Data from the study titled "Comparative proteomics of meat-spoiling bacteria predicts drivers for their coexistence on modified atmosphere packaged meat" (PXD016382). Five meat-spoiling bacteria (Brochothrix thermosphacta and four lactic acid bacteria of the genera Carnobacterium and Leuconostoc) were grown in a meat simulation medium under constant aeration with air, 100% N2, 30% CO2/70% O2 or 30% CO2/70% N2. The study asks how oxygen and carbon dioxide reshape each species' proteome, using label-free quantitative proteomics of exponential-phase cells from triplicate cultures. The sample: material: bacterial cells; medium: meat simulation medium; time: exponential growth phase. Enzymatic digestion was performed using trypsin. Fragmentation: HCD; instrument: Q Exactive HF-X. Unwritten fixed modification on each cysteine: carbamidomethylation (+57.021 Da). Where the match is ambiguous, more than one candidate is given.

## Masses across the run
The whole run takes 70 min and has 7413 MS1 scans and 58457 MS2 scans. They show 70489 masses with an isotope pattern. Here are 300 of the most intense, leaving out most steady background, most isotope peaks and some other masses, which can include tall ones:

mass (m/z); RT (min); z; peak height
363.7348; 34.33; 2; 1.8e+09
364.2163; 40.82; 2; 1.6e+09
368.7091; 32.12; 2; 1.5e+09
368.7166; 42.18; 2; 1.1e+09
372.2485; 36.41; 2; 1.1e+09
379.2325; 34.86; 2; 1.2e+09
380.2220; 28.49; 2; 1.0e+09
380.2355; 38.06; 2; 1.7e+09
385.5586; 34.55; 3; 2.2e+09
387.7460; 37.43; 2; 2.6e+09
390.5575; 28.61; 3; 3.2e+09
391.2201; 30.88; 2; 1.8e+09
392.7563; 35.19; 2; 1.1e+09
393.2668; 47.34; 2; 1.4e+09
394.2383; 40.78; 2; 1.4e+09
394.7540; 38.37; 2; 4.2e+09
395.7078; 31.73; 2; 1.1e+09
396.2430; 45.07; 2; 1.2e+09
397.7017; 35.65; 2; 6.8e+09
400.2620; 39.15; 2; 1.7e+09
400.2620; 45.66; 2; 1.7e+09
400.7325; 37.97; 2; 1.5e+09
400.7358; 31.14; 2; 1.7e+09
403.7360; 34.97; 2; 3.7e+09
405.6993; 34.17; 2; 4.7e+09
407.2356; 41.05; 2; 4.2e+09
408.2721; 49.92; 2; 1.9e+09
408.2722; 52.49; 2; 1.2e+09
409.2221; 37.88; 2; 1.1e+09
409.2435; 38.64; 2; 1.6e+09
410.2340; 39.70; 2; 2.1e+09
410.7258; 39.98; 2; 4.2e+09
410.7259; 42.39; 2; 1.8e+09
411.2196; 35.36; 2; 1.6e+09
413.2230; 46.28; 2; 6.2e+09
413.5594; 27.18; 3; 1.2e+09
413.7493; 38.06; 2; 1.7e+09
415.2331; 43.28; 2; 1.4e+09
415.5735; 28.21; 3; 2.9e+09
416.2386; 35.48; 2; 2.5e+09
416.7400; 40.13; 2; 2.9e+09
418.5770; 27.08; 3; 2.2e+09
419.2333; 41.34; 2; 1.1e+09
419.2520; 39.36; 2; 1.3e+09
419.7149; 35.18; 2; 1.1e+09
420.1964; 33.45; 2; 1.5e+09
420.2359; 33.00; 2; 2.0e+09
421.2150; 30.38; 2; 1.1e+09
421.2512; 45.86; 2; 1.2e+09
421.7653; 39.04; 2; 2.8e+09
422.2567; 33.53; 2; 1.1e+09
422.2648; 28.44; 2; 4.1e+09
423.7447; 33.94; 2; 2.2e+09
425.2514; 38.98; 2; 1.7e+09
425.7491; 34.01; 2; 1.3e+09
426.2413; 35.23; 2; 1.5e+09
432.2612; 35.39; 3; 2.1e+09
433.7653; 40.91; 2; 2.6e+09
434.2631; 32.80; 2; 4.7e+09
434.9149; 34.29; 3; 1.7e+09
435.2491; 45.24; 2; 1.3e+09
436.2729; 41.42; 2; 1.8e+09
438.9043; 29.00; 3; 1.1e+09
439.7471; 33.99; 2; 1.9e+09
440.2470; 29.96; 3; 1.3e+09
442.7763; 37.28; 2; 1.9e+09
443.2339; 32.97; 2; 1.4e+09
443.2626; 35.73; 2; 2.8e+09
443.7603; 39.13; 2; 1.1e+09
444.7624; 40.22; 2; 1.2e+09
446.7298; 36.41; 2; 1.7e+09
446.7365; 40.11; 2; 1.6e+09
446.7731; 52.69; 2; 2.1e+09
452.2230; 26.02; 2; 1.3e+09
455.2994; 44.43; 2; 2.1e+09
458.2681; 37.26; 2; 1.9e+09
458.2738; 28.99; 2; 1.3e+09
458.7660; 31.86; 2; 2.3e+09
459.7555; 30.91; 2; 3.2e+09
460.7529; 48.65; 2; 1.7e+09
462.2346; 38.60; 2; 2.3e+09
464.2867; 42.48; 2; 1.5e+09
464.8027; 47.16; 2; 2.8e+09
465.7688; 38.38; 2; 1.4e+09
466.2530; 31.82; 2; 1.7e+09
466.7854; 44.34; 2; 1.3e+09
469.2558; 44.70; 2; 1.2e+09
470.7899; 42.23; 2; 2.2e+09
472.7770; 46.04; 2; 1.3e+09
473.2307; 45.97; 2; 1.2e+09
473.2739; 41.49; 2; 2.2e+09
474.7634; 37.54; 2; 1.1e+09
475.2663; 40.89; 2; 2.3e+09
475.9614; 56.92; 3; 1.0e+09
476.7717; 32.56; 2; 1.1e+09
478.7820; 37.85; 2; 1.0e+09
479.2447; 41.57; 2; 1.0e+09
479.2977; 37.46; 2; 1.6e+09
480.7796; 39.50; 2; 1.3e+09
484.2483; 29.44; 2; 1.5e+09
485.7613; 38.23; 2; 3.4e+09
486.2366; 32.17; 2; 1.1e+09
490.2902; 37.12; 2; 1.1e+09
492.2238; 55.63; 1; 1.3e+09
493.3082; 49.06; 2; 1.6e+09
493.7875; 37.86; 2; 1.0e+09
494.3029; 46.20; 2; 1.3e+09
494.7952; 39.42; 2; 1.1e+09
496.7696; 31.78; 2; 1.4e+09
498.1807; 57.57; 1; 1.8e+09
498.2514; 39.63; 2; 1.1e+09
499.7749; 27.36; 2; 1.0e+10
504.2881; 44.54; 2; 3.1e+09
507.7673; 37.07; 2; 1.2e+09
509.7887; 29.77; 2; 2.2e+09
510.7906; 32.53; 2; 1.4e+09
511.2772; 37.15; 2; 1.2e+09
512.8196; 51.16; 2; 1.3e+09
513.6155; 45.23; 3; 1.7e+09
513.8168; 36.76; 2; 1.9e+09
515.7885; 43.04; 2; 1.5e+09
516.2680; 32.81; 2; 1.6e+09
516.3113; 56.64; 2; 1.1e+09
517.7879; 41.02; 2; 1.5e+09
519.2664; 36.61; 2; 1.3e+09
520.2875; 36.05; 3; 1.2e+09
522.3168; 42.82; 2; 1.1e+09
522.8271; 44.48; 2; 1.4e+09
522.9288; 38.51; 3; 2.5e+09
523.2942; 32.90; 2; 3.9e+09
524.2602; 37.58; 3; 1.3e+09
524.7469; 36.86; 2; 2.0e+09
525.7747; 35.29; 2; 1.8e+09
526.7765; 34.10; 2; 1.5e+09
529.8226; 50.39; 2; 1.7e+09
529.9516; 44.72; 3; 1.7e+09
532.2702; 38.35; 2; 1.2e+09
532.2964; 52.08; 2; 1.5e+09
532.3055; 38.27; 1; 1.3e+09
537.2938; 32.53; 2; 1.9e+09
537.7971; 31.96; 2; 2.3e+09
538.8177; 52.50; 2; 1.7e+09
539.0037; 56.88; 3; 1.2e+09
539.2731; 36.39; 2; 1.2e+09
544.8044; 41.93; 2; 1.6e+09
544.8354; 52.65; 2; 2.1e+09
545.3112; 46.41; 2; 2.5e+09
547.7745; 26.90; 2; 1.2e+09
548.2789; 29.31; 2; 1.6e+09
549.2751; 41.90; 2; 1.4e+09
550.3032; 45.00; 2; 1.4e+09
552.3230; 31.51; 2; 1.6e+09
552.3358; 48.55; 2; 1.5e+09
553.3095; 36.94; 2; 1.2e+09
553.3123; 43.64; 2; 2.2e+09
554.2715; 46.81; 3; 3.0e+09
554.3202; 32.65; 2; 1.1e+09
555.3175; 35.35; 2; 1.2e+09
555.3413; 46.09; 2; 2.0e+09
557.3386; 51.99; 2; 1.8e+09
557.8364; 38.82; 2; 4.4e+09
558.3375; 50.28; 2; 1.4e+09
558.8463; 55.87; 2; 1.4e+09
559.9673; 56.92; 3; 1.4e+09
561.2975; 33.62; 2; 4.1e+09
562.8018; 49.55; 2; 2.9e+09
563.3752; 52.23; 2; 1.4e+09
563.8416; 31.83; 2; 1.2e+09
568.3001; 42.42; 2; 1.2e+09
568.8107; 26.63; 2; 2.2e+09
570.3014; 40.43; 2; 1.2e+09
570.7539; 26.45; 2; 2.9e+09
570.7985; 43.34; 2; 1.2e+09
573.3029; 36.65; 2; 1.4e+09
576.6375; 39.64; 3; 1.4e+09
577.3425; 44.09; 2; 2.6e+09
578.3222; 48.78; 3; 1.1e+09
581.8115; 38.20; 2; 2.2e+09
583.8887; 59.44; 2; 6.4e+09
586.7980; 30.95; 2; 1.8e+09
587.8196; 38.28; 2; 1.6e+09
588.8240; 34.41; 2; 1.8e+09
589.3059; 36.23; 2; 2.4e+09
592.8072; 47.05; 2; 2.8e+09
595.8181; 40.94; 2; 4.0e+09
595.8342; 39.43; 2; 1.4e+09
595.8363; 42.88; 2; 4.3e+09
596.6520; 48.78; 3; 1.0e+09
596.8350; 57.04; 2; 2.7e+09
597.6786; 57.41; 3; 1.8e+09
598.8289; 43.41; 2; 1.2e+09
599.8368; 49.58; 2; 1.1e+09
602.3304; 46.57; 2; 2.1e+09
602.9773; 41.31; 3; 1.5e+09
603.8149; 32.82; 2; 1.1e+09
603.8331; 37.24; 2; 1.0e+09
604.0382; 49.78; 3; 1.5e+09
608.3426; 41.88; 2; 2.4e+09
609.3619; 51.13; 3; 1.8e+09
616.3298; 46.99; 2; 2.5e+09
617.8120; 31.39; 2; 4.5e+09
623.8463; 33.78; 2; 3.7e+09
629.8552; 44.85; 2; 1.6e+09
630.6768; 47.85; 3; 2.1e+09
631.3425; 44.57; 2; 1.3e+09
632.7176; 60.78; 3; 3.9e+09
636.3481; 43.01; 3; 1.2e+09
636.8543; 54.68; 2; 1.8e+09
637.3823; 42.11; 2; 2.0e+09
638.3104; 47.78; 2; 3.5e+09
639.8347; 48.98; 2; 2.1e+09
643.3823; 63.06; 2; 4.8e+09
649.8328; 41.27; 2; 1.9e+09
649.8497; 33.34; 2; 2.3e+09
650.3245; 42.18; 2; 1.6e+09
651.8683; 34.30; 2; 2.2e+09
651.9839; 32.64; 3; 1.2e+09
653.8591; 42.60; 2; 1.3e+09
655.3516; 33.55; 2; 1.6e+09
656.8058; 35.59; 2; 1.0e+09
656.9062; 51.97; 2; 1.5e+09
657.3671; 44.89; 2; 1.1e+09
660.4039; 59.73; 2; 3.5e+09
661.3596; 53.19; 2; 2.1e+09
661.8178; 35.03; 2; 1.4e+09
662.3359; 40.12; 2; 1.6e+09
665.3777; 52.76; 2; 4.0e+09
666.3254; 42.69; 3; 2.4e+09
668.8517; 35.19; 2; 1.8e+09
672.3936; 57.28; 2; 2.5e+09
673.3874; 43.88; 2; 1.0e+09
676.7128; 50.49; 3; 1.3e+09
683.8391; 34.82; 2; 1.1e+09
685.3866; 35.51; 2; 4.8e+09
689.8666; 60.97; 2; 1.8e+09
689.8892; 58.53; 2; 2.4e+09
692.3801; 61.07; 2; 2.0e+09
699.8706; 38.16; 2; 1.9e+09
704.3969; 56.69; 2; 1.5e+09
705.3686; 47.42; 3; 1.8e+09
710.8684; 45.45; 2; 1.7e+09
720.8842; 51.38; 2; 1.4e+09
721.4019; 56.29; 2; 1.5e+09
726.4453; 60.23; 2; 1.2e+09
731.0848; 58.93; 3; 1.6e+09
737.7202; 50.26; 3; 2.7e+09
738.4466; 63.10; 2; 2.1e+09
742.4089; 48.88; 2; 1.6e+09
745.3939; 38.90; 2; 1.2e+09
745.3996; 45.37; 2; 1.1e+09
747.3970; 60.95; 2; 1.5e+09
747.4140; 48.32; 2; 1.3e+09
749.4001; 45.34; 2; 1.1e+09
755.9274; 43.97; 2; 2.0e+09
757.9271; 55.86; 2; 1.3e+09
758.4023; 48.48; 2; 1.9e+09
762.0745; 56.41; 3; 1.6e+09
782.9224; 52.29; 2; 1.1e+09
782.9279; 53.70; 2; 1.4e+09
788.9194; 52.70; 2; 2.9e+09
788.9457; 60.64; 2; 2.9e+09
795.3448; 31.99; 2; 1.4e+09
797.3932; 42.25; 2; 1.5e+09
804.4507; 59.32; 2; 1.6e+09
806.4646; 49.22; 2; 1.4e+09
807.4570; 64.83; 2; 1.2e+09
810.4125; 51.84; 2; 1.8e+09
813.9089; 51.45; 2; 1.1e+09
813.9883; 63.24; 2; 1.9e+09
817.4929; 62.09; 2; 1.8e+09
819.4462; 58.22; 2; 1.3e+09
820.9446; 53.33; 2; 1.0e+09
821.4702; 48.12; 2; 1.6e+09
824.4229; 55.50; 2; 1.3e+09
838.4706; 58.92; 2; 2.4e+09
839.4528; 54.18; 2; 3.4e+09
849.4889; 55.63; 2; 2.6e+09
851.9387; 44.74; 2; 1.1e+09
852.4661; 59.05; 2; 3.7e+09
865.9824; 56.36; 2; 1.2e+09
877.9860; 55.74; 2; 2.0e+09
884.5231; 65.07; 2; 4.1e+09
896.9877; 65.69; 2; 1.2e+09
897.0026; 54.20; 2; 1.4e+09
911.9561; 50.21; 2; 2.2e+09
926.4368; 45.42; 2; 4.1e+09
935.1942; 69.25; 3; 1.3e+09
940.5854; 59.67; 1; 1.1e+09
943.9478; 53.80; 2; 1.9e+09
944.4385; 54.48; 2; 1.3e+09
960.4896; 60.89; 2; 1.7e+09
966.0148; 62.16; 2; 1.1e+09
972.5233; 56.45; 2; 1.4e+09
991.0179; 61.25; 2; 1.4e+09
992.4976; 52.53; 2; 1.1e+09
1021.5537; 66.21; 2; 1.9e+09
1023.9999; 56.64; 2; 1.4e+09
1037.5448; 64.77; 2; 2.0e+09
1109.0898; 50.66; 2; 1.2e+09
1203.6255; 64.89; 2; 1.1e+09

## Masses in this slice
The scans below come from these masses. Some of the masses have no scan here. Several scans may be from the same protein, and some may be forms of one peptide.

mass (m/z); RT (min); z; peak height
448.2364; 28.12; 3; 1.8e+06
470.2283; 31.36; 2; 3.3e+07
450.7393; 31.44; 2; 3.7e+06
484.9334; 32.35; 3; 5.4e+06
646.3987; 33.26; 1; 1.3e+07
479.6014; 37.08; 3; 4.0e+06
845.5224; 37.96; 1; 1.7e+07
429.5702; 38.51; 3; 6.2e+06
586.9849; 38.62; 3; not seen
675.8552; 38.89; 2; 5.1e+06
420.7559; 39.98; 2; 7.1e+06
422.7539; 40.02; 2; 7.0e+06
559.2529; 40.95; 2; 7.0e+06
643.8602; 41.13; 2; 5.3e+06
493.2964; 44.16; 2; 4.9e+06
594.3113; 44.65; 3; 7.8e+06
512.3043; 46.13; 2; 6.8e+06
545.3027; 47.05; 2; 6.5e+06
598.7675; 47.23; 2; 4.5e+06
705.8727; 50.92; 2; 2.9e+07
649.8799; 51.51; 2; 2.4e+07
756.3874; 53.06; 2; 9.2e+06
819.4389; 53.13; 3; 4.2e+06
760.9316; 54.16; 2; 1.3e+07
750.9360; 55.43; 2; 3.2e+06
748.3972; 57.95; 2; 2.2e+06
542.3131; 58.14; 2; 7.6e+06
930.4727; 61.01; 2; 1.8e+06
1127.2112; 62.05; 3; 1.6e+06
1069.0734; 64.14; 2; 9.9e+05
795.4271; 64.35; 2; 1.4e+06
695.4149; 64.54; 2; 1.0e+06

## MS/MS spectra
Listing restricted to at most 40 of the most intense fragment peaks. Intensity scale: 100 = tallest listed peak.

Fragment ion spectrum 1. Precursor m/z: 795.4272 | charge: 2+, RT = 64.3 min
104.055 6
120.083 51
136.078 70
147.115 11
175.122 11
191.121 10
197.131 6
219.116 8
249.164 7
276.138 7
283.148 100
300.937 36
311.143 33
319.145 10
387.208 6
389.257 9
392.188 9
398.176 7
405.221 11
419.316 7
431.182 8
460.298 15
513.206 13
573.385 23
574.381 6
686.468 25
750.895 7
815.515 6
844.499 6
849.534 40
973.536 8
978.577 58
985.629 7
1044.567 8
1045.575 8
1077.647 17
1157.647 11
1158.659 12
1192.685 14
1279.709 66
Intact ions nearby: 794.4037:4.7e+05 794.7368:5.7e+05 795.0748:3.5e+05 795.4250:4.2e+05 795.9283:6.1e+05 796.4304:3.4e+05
Identified fragments:
120.083	immonium F
136.078	immonium Y
175.122	y1
283.148	a2
311.143	b2
389.257	y3
392.188	internal VEY
398.176	b3
431.182	internal SDVE
460.298	y4
513.206	b4
573.385	y5
686.468	y6
849.534	y7
978.577	y8
1077.647	y9
1192.685	y10
1279.709	y11
Top candidate: YFSDVEYIIATIR [0.99]
From: Phage tail protein (CNY62_12185, A0A1D2L615)

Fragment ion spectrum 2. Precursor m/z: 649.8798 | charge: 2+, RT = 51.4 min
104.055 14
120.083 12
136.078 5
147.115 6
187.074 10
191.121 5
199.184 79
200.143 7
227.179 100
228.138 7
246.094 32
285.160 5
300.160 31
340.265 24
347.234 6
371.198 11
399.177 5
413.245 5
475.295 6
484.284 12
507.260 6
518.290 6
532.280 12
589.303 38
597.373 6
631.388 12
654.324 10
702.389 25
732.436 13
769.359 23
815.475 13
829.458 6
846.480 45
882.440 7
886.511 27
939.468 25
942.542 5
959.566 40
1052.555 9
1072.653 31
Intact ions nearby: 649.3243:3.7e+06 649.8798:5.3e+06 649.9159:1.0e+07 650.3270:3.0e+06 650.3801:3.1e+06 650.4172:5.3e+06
Identified fragments:
147.115	y1
187.074	b2
300.160	b3
413.245	b4
484.284	b5
532.280	y6
589.303	y7
597.373	b6
702.389	y8
815.475	y9
886.511	y10
Top candidate: GELIAIIGPSGSGK [0.99]
From: Putative hemin import ATP-binding protein HrtA (bceA, A0A1D2KUT7)
Likely co-fragmented peptide: ILIINTGVQSIK [z=2] - b2 227.179, b3 340.265, y3 347.234, y4 475.295, y6 631.388, y7 732.436, y8 846.480, y9 959.566, y10 1072.653

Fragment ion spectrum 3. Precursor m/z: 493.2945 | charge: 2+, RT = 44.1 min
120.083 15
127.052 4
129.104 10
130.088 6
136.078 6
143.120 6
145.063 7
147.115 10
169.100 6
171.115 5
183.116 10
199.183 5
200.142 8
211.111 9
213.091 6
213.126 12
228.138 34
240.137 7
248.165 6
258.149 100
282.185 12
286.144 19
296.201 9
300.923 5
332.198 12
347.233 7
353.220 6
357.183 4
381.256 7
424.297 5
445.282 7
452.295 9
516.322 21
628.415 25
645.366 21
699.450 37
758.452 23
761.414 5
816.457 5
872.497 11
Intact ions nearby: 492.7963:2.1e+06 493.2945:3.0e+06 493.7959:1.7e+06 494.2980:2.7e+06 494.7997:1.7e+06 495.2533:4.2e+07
Identified fragments:
129.104	y1-18
130.088	y1-17
143.120	internal LG-28
147.115	y1
171.115	internal LG
200.142	a2
211.111	b2-17
228.138	b2
258.149	y2-17
332.198	y3
357.183	internal NIE
445.282	y4
516.322	y5
645.366	y6
758.452	y7
872.497	y8
Top candidate: LNIEALGQK [0.99]
From: Lipoprotein (CNY62_07425, A0A1D2L5A6)

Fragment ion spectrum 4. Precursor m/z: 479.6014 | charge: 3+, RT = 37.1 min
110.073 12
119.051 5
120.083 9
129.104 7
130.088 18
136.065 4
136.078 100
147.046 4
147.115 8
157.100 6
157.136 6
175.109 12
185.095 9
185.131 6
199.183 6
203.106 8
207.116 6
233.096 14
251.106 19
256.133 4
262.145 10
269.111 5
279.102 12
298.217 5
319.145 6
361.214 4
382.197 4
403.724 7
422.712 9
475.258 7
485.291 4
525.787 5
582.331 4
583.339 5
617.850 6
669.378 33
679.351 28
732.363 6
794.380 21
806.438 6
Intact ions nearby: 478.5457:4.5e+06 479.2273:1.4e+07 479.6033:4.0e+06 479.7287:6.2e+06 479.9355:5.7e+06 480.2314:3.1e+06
Identified fragments:
110.073	immonium H
175.109	a2
185.095	b2-18
203.106	b2
256.133	b3-18
298.217	internal AII
382.197	internal IMH
403.724	y7^2
485.291	y4
525.787	y9^2
582.331	y10^2
617.850	y11^2
669.378	y6
806.438	y7
Top candidate: TTAIIMHPSPVNR [0.99]
From: Aspartate carbamoyltransferase (pyrB, A0A1D2LD53)
Likely co-fragmented peptide: YDGFNVDK [z=2] - y1 147.115, y2 262.145, b2 279.102, y3 361.214, y4 475.258, y6 679.351, y7 794.380

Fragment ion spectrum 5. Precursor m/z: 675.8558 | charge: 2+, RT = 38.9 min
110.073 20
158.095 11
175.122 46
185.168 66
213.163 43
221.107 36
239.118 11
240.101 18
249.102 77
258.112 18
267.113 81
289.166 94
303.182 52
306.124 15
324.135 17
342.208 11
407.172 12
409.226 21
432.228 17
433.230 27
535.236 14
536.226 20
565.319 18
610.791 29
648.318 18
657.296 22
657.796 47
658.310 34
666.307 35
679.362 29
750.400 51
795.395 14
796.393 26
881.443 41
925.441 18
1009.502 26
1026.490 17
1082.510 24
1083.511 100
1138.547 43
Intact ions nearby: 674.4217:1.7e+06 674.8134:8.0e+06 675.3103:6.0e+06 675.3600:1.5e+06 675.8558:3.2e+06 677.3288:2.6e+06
Identified fragments:
158.095	y1-17
175.122	y1
185.168	a2
213.163	b2
342.208	b3
409.226	y3
565.319	y5
679.362	y6
750.400	y7
881.443	y8
1009.502	y9
1138.547	y10
Top candidate: IVEQMANGVYAR [0.99]
From: Aspartate carbamoyltransferase (pyrB, A0A1D2LD53)

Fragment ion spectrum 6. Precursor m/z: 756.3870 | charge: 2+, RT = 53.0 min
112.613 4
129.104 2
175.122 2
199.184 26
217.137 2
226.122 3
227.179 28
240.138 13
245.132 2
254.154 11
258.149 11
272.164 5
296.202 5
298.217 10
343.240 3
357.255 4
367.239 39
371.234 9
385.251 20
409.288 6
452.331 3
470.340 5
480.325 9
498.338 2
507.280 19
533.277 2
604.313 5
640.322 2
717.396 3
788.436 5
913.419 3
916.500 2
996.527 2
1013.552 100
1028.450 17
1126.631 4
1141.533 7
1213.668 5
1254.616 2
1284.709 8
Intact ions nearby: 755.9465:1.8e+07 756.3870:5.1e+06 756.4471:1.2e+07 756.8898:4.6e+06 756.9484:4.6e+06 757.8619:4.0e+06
Identified fragments:
129.104	y1-18
240.138	b3-18
258.149	b3
343.240	a4
371.234	b4
640.322	y5
913.419	y8
1028.450	y9
1141.533	y10
1254.616	y11
Top candidate: GSILIN(+0.98)GTDFTNMK [0.90]
From: Putative hemin import ATP-binding protein HrtA (bceA, A0A1D2KUT7)

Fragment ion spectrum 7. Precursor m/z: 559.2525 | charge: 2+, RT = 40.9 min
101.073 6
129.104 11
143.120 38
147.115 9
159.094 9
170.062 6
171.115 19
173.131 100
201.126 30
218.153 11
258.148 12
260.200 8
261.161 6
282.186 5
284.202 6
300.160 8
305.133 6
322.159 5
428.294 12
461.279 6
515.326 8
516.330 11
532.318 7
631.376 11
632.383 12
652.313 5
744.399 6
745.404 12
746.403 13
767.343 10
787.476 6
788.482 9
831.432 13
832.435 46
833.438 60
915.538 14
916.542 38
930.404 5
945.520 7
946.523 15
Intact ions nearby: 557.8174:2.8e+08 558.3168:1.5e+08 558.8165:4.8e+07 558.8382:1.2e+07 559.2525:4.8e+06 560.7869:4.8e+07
Identified fragments:
159.094	immonium W
322.159	a2
652.313	y5
767.343	y6
930.404	y7
Top candidate: WYDESFNR with an M+1 precursor [0.70] / none of these [0.30]
From: Aspartate carbamoyltransferase (pyrB, A0A1D2LD53), if the peptide is right

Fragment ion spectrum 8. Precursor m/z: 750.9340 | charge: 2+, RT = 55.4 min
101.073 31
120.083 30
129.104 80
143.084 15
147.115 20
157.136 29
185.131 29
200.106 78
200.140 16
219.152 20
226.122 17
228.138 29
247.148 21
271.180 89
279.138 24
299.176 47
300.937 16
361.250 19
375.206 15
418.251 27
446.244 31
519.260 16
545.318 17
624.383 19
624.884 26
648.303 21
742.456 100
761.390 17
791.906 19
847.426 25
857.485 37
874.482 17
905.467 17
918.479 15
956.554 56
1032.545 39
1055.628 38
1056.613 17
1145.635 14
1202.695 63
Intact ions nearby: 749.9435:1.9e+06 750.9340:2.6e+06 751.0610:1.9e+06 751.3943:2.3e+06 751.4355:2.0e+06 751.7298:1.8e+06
Identified fragments:
120.083	immonium F
129.104	y1-18
143.084	b2
147.115	y1
200.106	b3
219.152	internal VF-28
228.138	internal AGV
247.148	internal VF
271.180	a4
299.176	b4
361.250	y3
375.206	internal AGVF
418.251	a5
446.244	b5
545.318	b6
742.456	y7
857.485	y8
956.554	y9
1055.628	y10
1202.695	y11
Top candidate: AAGVFVVDPNGITIK [0.99]
From: Glyoxalase family protein (BTBSAS_70003, A0A2X0SC92)
Likely co-fragmented peptide: LAQEVQGNEHISALIESEQR [z=3] - b2 185.131, y4 519.260, y5 648.303, y6 761.390, y9 1032.545, y10 1145.635

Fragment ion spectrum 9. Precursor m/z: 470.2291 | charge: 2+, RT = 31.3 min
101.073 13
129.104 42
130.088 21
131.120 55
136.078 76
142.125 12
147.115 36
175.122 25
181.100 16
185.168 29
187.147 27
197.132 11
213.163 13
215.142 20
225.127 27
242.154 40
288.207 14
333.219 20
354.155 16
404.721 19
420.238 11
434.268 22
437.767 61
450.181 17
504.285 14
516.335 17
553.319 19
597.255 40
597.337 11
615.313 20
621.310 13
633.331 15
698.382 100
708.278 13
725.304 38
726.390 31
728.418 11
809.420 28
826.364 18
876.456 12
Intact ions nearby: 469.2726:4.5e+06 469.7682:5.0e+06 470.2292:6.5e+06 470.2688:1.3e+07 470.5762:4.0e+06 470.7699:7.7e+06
Identified fragments:
101.073	immonium Q
175.122	y1
187.147	a2
197.132	b2-18
215.142	b2
354.155	y5-18^2
450.181	y3
597.255	y4
826.364	y6
Top candidate: LTQFCDR [0.99]
From: Putative hemin import ATP-binding protein HrtA (bceA, A0A1D2KUT7)
Likely co-fragmented peptide: LQTYTSVK [z=2] - y1 147.115, b2 242.154, y3 333.219, y4 434.268, y5 597.337, y6 698.382

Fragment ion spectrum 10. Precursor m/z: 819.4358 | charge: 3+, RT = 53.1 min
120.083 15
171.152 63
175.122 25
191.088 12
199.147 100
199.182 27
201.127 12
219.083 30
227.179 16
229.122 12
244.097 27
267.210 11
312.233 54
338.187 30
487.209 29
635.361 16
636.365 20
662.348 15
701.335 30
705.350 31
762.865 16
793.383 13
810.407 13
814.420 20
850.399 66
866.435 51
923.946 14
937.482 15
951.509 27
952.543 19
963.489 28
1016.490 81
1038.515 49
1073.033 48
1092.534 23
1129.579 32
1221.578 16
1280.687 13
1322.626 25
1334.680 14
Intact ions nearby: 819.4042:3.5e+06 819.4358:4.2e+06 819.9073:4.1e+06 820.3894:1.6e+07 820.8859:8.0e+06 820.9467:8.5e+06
Identified fragments:
120.083	immonium F
171.152	a2
199.147	b2
199.182	internal IL-28
201.127	internal LS
227.179	internal IL
244.097	internal QD
312.233	b3
866.435	y16^2
923.946	y17^2
1016.490	y19^2
1073.033	y20^2
1129.579	y21^2
1334.680	y13
Top candidate: VVILGQDPYHGPDQAEGLSFSVK [0.90]
From: Uracil-DNA glycosylase (ung, A0A1D2LID3)
Likely co-fragmented peptide: IDEEISHIFSEYR [z=2] - y1 175.122, b2 229.122, y2 338.187, b4 487.209, y5 701.335, y6 814.420, b8 937.482, y8 1038.515

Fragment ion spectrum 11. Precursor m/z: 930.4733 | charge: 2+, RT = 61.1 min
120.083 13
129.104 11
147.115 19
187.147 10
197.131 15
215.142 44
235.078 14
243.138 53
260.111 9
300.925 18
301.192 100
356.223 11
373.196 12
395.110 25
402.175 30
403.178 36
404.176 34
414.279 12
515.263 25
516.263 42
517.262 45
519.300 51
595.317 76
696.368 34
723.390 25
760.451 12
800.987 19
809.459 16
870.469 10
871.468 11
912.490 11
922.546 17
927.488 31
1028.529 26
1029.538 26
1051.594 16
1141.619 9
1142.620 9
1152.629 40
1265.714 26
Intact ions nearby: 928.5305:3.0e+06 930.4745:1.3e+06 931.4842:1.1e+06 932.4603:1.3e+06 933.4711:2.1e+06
Identified fragments:
129.104	y1-18
147.115	y1
235.078	b2
356.223	internal EIL
395.110	b3
595.317	y5
696.368	y6
809.459	y7
1152.629	y10
1265.714	y11
Top candidate: M(+15.99)SCSLLTEILTPTYSK [0.90]
From: Phage tail protein (CNY62_12185, A0A1D2L615)

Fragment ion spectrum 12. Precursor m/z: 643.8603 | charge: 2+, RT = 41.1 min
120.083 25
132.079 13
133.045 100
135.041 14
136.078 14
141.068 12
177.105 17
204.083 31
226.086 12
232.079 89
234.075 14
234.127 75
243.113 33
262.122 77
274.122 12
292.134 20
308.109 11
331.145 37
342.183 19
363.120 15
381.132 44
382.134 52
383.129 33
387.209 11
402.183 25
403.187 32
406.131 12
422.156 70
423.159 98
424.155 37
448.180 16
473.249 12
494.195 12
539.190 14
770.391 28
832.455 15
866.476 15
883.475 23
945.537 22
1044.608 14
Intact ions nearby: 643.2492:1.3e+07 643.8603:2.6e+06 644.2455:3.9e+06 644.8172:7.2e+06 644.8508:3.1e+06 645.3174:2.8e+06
Identified fragments:
226.086	b2-17
243.113	b2
342.183	b3
832.455	y7
945.537	y8
1044.608	y9
Top candidate: NQVLVNETELK [0.90]
From: DNA-binding response regulator (CNY62_12225, A0A1D2L6E0)

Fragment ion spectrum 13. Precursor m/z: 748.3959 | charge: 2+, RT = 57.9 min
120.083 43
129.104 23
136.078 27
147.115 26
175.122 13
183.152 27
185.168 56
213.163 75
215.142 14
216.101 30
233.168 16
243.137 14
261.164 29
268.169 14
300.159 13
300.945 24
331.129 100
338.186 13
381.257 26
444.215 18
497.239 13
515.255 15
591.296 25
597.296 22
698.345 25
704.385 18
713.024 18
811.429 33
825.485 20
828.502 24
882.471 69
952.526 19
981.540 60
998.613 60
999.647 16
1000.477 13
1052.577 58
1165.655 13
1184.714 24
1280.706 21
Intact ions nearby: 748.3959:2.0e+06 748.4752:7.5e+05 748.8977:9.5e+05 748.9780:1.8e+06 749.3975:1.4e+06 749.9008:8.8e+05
Identified fragments:
120.083	immonium F
129.104	y1-18
147.115	y1
215.142	internal LT
216.101	b2
300.159	internal DLA
331.129	b3
444.215	b4
497.239	b5-18
515.255	b5
597.296	y5
698.345	y6
811.429	y7
882.471	y8
981.540	y9
1052.577	y10
1165.655	y11
Top candidate: TNDLAVALTSTFDK [0.99]
From: Lipoprotein (CNY62_07425, A0A1D2L5A6)

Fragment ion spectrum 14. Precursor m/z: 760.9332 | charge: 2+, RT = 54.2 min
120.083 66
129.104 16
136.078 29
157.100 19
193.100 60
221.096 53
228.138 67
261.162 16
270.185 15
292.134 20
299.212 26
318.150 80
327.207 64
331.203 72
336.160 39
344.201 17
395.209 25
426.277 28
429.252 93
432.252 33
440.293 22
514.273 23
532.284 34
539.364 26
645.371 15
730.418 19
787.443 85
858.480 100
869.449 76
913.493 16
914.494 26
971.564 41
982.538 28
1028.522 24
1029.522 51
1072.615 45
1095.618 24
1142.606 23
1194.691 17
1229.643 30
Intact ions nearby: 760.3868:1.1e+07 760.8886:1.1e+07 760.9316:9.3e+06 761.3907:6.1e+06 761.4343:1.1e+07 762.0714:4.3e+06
Identified fragments:
120.083	immonium F
129.104	y1-18
318.150	b3-18
331.203	y3
336.160	b3
432.252	y4
532.284	b5-18
645.371	b6-18
730.418	y7
787.443	y8
858.480	y9
971.564	y10
1072.615	y11
Top candidate: STFLTIAGGLQTPSK [0.99]
From: Putative hemin import ATP-binding protein HrtA (bceA, A0A1D2KUT7)
Likely co-fragmented peptide: GVAVVIIPDDIPANK [z=2] - b2 157.100, b3 228.138, y2 261.162, b4 327.207, b5 426.277, y4 429.252, b6 539.364, y8 869.449, y9 982.538, y10 1095.618, y11 1194.691

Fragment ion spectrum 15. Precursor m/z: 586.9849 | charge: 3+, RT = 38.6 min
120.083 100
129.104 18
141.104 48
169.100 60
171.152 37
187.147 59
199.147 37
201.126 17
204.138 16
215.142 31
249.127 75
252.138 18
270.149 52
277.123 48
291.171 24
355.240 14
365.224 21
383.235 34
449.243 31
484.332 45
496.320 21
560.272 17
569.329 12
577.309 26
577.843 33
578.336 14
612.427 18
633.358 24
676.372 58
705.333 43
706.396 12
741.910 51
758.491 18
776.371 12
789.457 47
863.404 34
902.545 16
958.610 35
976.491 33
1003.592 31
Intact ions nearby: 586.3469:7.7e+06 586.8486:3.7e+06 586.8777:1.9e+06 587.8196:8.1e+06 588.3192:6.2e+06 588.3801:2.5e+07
Identified fragments:
120.083	immonium F
249.127	a2
277.123	b2
484.332	y4
612.427	y5
633.358	y11-17^2
741.910	y13^2
Top candidate: FEAEQQDEAVKPLVR [0.60] / none of these [0.40]
From: Tetratricopeptide repeat protein (CNY62_07200, A0A1D2KDQ4), if the peptide is right

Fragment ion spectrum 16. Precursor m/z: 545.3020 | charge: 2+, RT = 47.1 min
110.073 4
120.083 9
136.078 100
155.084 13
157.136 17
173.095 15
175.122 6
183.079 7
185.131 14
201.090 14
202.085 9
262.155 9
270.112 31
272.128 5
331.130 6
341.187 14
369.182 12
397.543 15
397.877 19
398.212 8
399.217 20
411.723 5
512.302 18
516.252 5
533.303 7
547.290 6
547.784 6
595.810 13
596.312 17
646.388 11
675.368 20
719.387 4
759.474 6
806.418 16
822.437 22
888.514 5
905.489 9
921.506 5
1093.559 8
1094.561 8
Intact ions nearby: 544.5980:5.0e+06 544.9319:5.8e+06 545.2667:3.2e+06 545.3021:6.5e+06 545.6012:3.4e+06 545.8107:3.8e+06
Identified fragments:
202.085	b2
331.130	b3
533.303	y5
646.388	y6
759.474	y7
888.514	y8
Top candidate: SNELLSDALK [0.90]
From: Tetratricopeptide repeat protein (CNY62_07200, A0A1D2KDQ4)

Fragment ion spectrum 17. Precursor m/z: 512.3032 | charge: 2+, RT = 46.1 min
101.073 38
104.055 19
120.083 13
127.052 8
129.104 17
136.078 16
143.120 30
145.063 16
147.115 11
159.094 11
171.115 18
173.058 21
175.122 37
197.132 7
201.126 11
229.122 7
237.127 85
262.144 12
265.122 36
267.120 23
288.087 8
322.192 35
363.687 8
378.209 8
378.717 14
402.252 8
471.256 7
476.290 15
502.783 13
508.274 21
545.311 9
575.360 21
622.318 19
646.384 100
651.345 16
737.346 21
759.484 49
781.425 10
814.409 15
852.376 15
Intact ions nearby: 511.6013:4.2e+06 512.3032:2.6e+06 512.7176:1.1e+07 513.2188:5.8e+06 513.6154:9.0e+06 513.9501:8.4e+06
Identified fragments:
136.078	immonium Y
143.120	internal AV-28
171.115	internal AV
175.122	y1
201.126	internal VT
237.127	a2
265.122	b2
378.209	b3
476.290	y4
575.360	y5
759.484	y7
Top candidate: TYLAVTLSR [0.99]
From: Mga helix-turn-helix domain-containing protein (CNY62_07820, A0A1D2LYV6)
Likely co-fragmented peptide: DGDDNWFR [z=2] - b2 173.058, b3 288.087, y2 322.192, y3 508.274, y4 622.318, y5 737.346, y6 852.376

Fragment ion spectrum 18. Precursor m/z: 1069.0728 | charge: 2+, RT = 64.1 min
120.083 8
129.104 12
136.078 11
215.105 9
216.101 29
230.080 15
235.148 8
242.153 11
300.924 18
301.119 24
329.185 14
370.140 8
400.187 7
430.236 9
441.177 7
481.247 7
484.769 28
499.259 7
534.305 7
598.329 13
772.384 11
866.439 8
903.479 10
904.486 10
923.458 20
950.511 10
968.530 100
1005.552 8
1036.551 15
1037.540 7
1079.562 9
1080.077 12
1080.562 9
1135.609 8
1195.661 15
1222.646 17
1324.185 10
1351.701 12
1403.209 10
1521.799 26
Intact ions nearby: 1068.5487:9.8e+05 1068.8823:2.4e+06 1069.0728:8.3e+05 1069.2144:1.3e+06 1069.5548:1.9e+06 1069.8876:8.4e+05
Identified fragments:
120.083	immonium F
216.101	b2
329.185	b3
430.236	b4
499.259	b5-18
598.329	b6-18
866.439	y8
923.458	y9
1036.551	y10
1135.609	y11
1222.646	y12
1351.701	y13
1521.799	y15
Top candidate: SQLTSVGLESVLGGFADETKV [0.99]
From: Phage gp6-like head-tail connector protein (CNY62_02460, A0A1D2KDW8)

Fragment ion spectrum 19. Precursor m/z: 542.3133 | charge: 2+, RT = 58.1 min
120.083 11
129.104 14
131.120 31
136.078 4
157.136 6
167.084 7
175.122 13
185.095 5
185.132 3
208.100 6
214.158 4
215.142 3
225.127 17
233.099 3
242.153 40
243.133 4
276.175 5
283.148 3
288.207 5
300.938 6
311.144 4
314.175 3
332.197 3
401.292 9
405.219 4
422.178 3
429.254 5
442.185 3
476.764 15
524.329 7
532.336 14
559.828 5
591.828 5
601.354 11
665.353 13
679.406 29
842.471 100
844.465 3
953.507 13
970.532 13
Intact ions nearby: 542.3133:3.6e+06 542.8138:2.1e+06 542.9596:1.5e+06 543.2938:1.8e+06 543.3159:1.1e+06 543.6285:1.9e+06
Identified fragments:
120.083	immonium F
136.078	immonium Y
175.122	y1
214.158	a2
225.127	b2-17
242.153	b2
283.148	internal YF-28
288.207	y2
311.144	internal YF
401.292	y3
405.219	b3
442.185	internal YFM
532.336	y4
679.406	y5
842.471	y6
953.507	y7-17
970.532	y7
Top candidate: IQYFMLLR [0.99]
From: Mga helix-turn-helix domain-containing protein (CNY62_07820, A0A1D2LYV6)

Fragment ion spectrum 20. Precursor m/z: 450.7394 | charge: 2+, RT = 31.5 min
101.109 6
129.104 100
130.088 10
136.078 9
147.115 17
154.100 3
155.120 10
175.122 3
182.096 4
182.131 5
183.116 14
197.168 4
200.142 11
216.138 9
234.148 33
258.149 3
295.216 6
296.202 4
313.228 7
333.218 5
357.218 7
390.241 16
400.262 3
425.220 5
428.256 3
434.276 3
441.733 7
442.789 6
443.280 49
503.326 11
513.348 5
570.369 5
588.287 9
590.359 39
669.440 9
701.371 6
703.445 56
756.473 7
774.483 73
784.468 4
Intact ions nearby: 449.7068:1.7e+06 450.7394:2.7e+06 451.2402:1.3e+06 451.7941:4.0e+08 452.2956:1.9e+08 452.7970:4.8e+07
Identified fragments:
136.078	immonium Y
175.122	y1
182.096	b2-18
425.220	y3
441.733	precursor-18^2
588.287	y4
701.371	y5
Top candidate: QAIYYSR [0.90]
From: Tetratricopeptide repeat protein (CNY62_07200, A0A1D2KDQ4)

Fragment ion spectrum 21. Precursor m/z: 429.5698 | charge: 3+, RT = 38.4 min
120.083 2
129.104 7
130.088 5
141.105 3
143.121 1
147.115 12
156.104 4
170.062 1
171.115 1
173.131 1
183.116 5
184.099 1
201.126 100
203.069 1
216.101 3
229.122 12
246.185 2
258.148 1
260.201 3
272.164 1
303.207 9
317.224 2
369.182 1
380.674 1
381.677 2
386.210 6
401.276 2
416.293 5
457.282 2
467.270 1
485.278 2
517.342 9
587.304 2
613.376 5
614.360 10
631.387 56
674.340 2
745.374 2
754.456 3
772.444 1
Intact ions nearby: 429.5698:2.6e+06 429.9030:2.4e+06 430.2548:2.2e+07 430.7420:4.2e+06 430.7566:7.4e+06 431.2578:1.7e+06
Identified fragments:
120.083	immonium F
130.088	y1-17
147.115	y1
173.131	a2
183.116	b2-18
201.126	b2
258.148	y2-18
369.182	b4-18
587.304	y10^2
772.444	y6
Top candidate: ISDAQHVFLEK [0.90]
From: Mga helix-turn-helix domain-containing protein (CNY62_07820, A0A1D2LYV6)

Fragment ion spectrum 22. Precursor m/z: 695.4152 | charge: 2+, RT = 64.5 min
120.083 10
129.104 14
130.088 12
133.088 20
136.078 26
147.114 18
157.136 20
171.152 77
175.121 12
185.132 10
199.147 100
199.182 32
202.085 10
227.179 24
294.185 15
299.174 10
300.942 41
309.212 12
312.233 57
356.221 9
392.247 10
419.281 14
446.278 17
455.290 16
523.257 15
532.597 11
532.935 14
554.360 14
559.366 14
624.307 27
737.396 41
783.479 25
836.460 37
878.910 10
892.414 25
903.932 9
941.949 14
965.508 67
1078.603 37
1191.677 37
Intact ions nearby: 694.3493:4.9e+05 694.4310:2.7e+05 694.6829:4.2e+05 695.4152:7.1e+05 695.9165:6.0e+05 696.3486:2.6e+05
Identified fragments:
120.083	immonium F
129.104	y1-18
130.088	y1-17
147.114	y1
171.152	a2
199.147	b2
199.182	internal LL-28
227.179	internal LL
294.185	y2
312.233	b3
356.221	internal LLE
455.290	internal VLLE
523.257	y4
554.360	b5
624.307	y5
737.396	y6
836.460	y7
965.508	y8
1078.603	y9
1191.677	y10
Top candidate: VVLLEVITNDFK [0.99]
From: DUF2087 domain-containing protein (CNY62_11895, A0A1D2LHE1)

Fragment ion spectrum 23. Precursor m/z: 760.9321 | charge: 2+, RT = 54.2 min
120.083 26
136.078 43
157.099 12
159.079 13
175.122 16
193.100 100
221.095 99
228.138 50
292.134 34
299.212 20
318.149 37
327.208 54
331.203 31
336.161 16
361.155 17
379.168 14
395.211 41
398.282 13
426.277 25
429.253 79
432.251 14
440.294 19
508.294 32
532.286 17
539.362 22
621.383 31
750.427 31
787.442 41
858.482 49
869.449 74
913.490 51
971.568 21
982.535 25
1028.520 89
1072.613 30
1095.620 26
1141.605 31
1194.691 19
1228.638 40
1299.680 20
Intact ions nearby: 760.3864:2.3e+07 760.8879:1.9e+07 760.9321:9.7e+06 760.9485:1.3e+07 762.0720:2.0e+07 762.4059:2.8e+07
Same precursor as scan 14 and at about the same time. Shared peaks include that scan's b3, y3, y4, y8, y9, y10 and y11.
Identified fragments:
120.083	immonium F
318.149	b3-18
331.203	y3
336.161	b3
432.251	y4
532.286	b5-18
787.442	y8
858.482	y9
971.568	y10
1072.613	y11
Top candidate: STFLTIAGGLQTPSK [0.99]
From: Putative hemin import ATP-binding protein HrtA (bceA, A0A1D2KUT7)
Likely co-fragmented peptide: GYASLDYEIIGYR [z=2] - y1 175.122, b2 221.095, b3 292.134, b4 379.168, y3 395.211, y4 508.294, y5 621.383, y6 750.427, y7 913.490, y8 1028.520, y9 1141.605, y10 1228.638, y11 1299.680

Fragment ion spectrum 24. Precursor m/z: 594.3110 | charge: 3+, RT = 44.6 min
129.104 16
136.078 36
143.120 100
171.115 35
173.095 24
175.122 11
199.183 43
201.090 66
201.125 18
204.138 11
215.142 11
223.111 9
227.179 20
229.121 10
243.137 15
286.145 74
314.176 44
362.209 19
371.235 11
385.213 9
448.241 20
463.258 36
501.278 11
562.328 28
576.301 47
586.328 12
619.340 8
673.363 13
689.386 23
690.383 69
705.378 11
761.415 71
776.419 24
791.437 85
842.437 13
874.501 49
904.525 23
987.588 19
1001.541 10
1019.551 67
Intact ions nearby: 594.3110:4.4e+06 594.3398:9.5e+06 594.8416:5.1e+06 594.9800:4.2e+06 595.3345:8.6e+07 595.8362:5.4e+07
Identified fragments:
136.078	immonium Y
175.122	y1
199.183	a2
227.179	b2
448.241	y3
576.301	y4
689.386	y5
776.419	y6
842.437	b7
Top candidate: LLDKQEDYSLQCLR [0.99]
From: Mga helix-turn-helix domain-containing protein (CNY62_07820, A0A1D2LYV6)

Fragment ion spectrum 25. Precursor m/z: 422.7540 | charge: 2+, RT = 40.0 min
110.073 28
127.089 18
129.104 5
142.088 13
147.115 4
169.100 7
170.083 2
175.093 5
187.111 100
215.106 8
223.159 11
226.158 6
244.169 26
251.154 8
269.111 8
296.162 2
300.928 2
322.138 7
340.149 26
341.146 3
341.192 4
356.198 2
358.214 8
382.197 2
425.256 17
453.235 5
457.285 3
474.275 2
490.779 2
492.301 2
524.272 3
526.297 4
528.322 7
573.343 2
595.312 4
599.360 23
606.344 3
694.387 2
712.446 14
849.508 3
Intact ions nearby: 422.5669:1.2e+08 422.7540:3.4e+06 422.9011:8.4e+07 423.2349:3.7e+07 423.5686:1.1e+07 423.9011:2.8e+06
Identified fragments:
244.169	a3
474.275	y4
573.343	y5
Top candidate: SALVEGLR [0.45] / MAIQRPK with an M+1 precursor [0.20] / none of these [0.35]
From: DNA-binding response regulator (CNY62_12225, A0A1D2L6E0), if the peptide is right

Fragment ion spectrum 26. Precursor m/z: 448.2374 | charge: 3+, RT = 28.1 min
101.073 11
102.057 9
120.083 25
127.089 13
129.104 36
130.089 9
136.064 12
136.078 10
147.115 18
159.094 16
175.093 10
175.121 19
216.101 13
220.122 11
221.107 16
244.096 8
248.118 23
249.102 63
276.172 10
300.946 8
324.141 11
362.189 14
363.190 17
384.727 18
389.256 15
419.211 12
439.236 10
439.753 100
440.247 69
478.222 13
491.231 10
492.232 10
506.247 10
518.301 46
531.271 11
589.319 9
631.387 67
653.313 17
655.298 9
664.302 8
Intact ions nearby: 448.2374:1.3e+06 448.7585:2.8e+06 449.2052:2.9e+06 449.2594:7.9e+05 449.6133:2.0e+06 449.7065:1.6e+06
Identified fragments: none made
Top candidate: unassigned

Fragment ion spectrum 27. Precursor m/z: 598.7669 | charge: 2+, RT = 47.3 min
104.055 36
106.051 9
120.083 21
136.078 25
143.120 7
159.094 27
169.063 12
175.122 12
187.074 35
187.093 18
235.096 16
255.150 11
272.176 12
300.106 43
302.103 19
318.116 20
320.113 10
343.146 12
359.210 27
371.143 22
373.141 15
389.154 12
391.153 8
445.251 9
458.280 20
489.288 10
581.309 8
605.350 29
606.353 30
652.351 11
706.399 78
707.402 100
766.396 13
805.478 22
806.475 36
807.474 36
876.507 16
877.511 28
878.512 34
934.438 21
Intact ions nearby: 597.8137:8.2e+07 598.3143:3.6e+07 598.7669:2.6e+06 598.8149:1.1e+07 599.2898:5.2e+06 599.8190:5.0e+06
Identified fragments:
104.055	immonium M
159.094	immonium W
175.122	y1
235.096	a2
934.438	y7
Top candidate: MMEDLEWSR [0.90]
From: Mga helix-turn-helix domain-containing protein (CNY62_07820, A0A1D2LYV6)

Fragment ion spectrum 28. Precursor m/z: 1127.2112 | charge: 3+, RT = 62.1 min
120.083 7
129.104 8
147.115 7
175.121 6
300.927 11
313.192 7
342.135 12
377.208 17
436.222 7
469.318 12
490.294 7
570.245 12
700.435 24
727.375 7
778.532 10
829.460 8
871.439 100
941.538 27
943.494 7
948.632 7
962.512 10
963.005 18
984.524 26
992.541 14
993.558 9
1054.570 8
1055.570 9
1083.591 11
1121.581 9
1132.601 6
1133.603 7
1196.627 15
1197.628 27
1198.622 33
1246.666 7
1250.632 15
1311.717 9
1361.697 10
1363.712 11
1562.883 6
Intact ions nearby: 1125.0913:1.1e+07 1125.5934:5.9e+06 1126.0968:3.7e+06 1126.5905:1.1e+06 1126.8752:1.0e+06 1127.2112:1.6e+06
Identified fragments:
120.083	immonium F
129.104	y1-18
147.115	y1
377.208	y3
490.294	y4
700.435	y6
992.541	y8
1121.581	y9
1250.632	y10
1363.712	y11
Top candidate: ELEKEDFSSFSAAESDELLEEYEPLLTEK with an M+2 precursor [0.90]
From: Lipoprotein (CNY62_07425, A0A1D2L5A6)

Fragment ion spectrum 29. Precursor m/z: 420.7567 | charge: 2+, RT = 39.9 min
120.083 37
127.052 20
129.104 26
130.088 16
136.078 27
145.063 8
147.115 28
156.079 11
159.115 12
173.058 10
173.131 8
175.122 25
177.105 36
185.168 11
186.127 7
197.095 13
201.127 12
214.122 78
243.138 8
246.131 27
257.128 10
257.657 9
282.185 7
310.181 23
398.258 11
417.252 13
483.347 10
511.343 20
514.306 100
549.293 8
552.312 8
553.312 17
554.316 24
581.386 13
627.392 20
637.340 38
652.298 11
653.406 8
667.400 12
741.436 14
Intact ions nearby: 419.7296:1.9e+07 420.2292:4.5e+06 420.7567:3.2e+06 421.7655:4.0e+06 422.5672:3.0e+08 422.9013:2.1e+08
Identified fragments:
175.122	y1
186.127	a2
197.095	b2-17
214.122	b2
257.657	y4^2
310.181	b3-17
417.252	y3
514.306	y4
627.392	y5
741.436	y6
Top candidate: VNIPIER [0.98]
From: Mga helix-turn-helix domain-containing protein (CNY62_07820, A0A1D2LYV6)

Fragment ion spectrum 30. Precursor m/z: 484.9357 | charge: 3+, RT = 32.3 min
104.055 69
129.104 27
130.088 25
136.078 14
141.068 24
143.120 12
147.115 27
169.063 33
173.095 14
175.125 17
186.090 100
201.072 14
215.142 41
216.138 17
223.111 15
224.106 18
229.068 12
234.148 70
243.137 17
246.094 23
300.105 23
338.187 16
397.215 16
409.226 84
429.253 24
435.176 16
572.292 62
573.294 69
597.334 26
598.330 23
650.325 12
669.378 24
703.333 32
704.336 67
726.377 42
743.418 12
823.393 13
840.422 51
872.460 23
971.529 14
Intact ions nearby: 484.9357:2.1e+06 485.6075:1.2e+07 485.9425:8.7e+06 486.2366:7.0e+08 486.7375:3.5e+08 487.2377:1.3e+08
Identified fragments:
104.055	immonium M
669.378	y6
Top candidate: TTAIIM(+15.99)HPSPVNR [0.60] / none of these [0.40]
From: Aspartate carbamoyltransferase (pyrB, A0A1D2LD53), if the peptide is right

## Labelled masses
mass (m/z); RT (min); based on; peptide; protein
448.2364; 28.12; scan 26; unassigned; -
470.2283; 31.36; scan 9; LTQFCDR; bceA
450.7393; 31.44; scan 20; QAIYYSR; Tetratricopeptide repeat protein (A0A1D2KDQ4)
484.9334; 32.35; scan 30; TTAIIM(+15.99)HPSPVNR (uncertain); pyrB, if the peptide is right
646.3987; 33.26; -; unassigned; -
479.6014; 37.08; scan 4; TTAIIMHPSPVNR; pyrB
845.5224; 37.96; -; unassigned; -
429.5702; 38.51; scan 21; ISDAQHVFLEK; Mga helix-turn-helix domain-containing protein (A0A1D2LYV6)
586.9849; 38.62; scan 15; FEAEQQDEAVKPLVR (uncertain); Tetratricopeptide repeat protein (A0A1D2KDQ4), if the peptide is right
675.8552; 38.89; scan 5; IVEQMANGVYAR; pyrB
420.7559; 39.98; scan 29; VNIPIER; Mga helix-turn-helix domain-containing protein (A0A1D2LYV6)
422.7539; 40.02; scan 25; SALVEGLR (only a guess); DNA-binding response regulator (A0A1D2L6E0), if the peptide is right
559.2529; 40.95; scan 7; WYDESFNR with an M+1 precursor (uncertain); pyrB, if the peptide is right
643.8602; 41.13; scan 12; NQVLVNETELK; DNA-binding response regulator (A0A1D2L6E0)
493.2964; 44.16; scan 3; LNIEALGQK; Lipoprotein (A0A1D2L5A6)
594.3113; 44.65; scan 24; LLDKQEDYSLQCLR; Mga helix-turn-helix domain-containing protein (A0A1D2LYV6)
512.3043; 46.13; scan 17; TYLAVTLSR; Mga helix-turn-helix domain-containing protein (A0A1D2LYV6)
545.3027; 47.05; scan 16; SNELLSDALK; Tetratricopeptide repeat protein (A0A1D2KDQ4)
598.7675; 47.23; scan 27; MMEDLEWSR; Mga helix-turn-helix domain-containing protein (A0A1D2LYV6)
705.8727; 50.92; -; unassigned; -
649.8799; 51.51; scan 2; GELIAIIGPSGSGK; bceA
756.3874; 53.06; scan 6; GSILIN(+0.98)GTDFTNMK; bceA
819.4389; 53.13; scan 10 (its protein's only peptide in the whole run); VVILGQDPYHGPDQAEGLSFSVK; ung (rests on one peptide)
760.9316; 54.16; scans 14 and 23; STFLTIAGGLQTPSK; bceA
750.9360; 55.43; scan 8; AAGVFVVDPNGITIK; Glyoxalase family protein (A0A2X0SC92)
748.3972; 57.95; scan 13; TNDLAVALTSTFDK; Lipoprotein (A0A1D2L5A6)
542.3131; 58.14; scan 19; IQYFMLLR; Mga helix-turn-helix domain-containing protein (A0A1D2LYV6)
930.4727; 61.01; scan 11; M(+15.99)SCSLLTEILTPTYSK; Phage tail protein (A0A1D2L615)
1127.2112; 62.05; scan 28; ELEKEDFSSFSAAESDELLEEYEPLLTEK with an M+2 precursor; Lipoprotein (A0A1D2L5A6)
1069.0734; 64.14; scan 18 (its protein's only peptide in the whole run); SQLTSVGLESVLGGFADETKV; Phage gp6-like head-tail connector protein (A0A1D2KDW8) (rests on one peptide)
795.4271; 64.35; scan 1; YFSDVEYIIATIR; Phage tail protein (A0A1D2L615)
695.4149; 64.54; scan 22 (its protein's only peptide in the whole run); VVLLEVITNDFK; DUF2087 domain-containing protein (A0A1D2LHE1) (rests on one peptide)

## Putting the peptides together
- Scans 1 and 11: 2 peptides of Phage tail protein (CNY62_12185, A0A1D2L615). These scans cover residues 53-68 and 87-99 of its 166 residues.
- Scans 2, 6, 9, 14 and 23: 4 peptides of Putative hemin import ATP-binding protein HrtA (bceA, A0A1D2KUT7). These scans cover residues 33-75 and 204-210 of its 222 residues.
- Scans 3, 13 and 28: 3 peptides of Lipoprotein (CNY62_07425, A0A1D2L5A6). These scans cover residues 92-100, 248-261 and 348-376 of its 388 residues.
- Scans 4 and 5: 2 peptides of Aspartate carbamoyltransferase (pyrB, A0A1D2LD53). These scans cover residues 244-256 and 272-283 of its 297 residues. Scans 7 and 30 may belong here too.
- Scans 16 and 20: 2 peptides of Tetratricopeptide repeat protein (CNY62_07200, A0A1D2KDQ4). These scans cover residues 69-78 and 101-107 of its 505 residues. Scan 15 may belong here too.
- Scans 17, 19, 21, 24, 27 and 29: 6 peptides of Mga helix-turn-helix domain-containing protein (CNY62_07820, A0A1D2LYV6). These scans cover residues 4-17, 33-41, 209-217, 286-292, 386-393 and 411-421 of its 496 residues.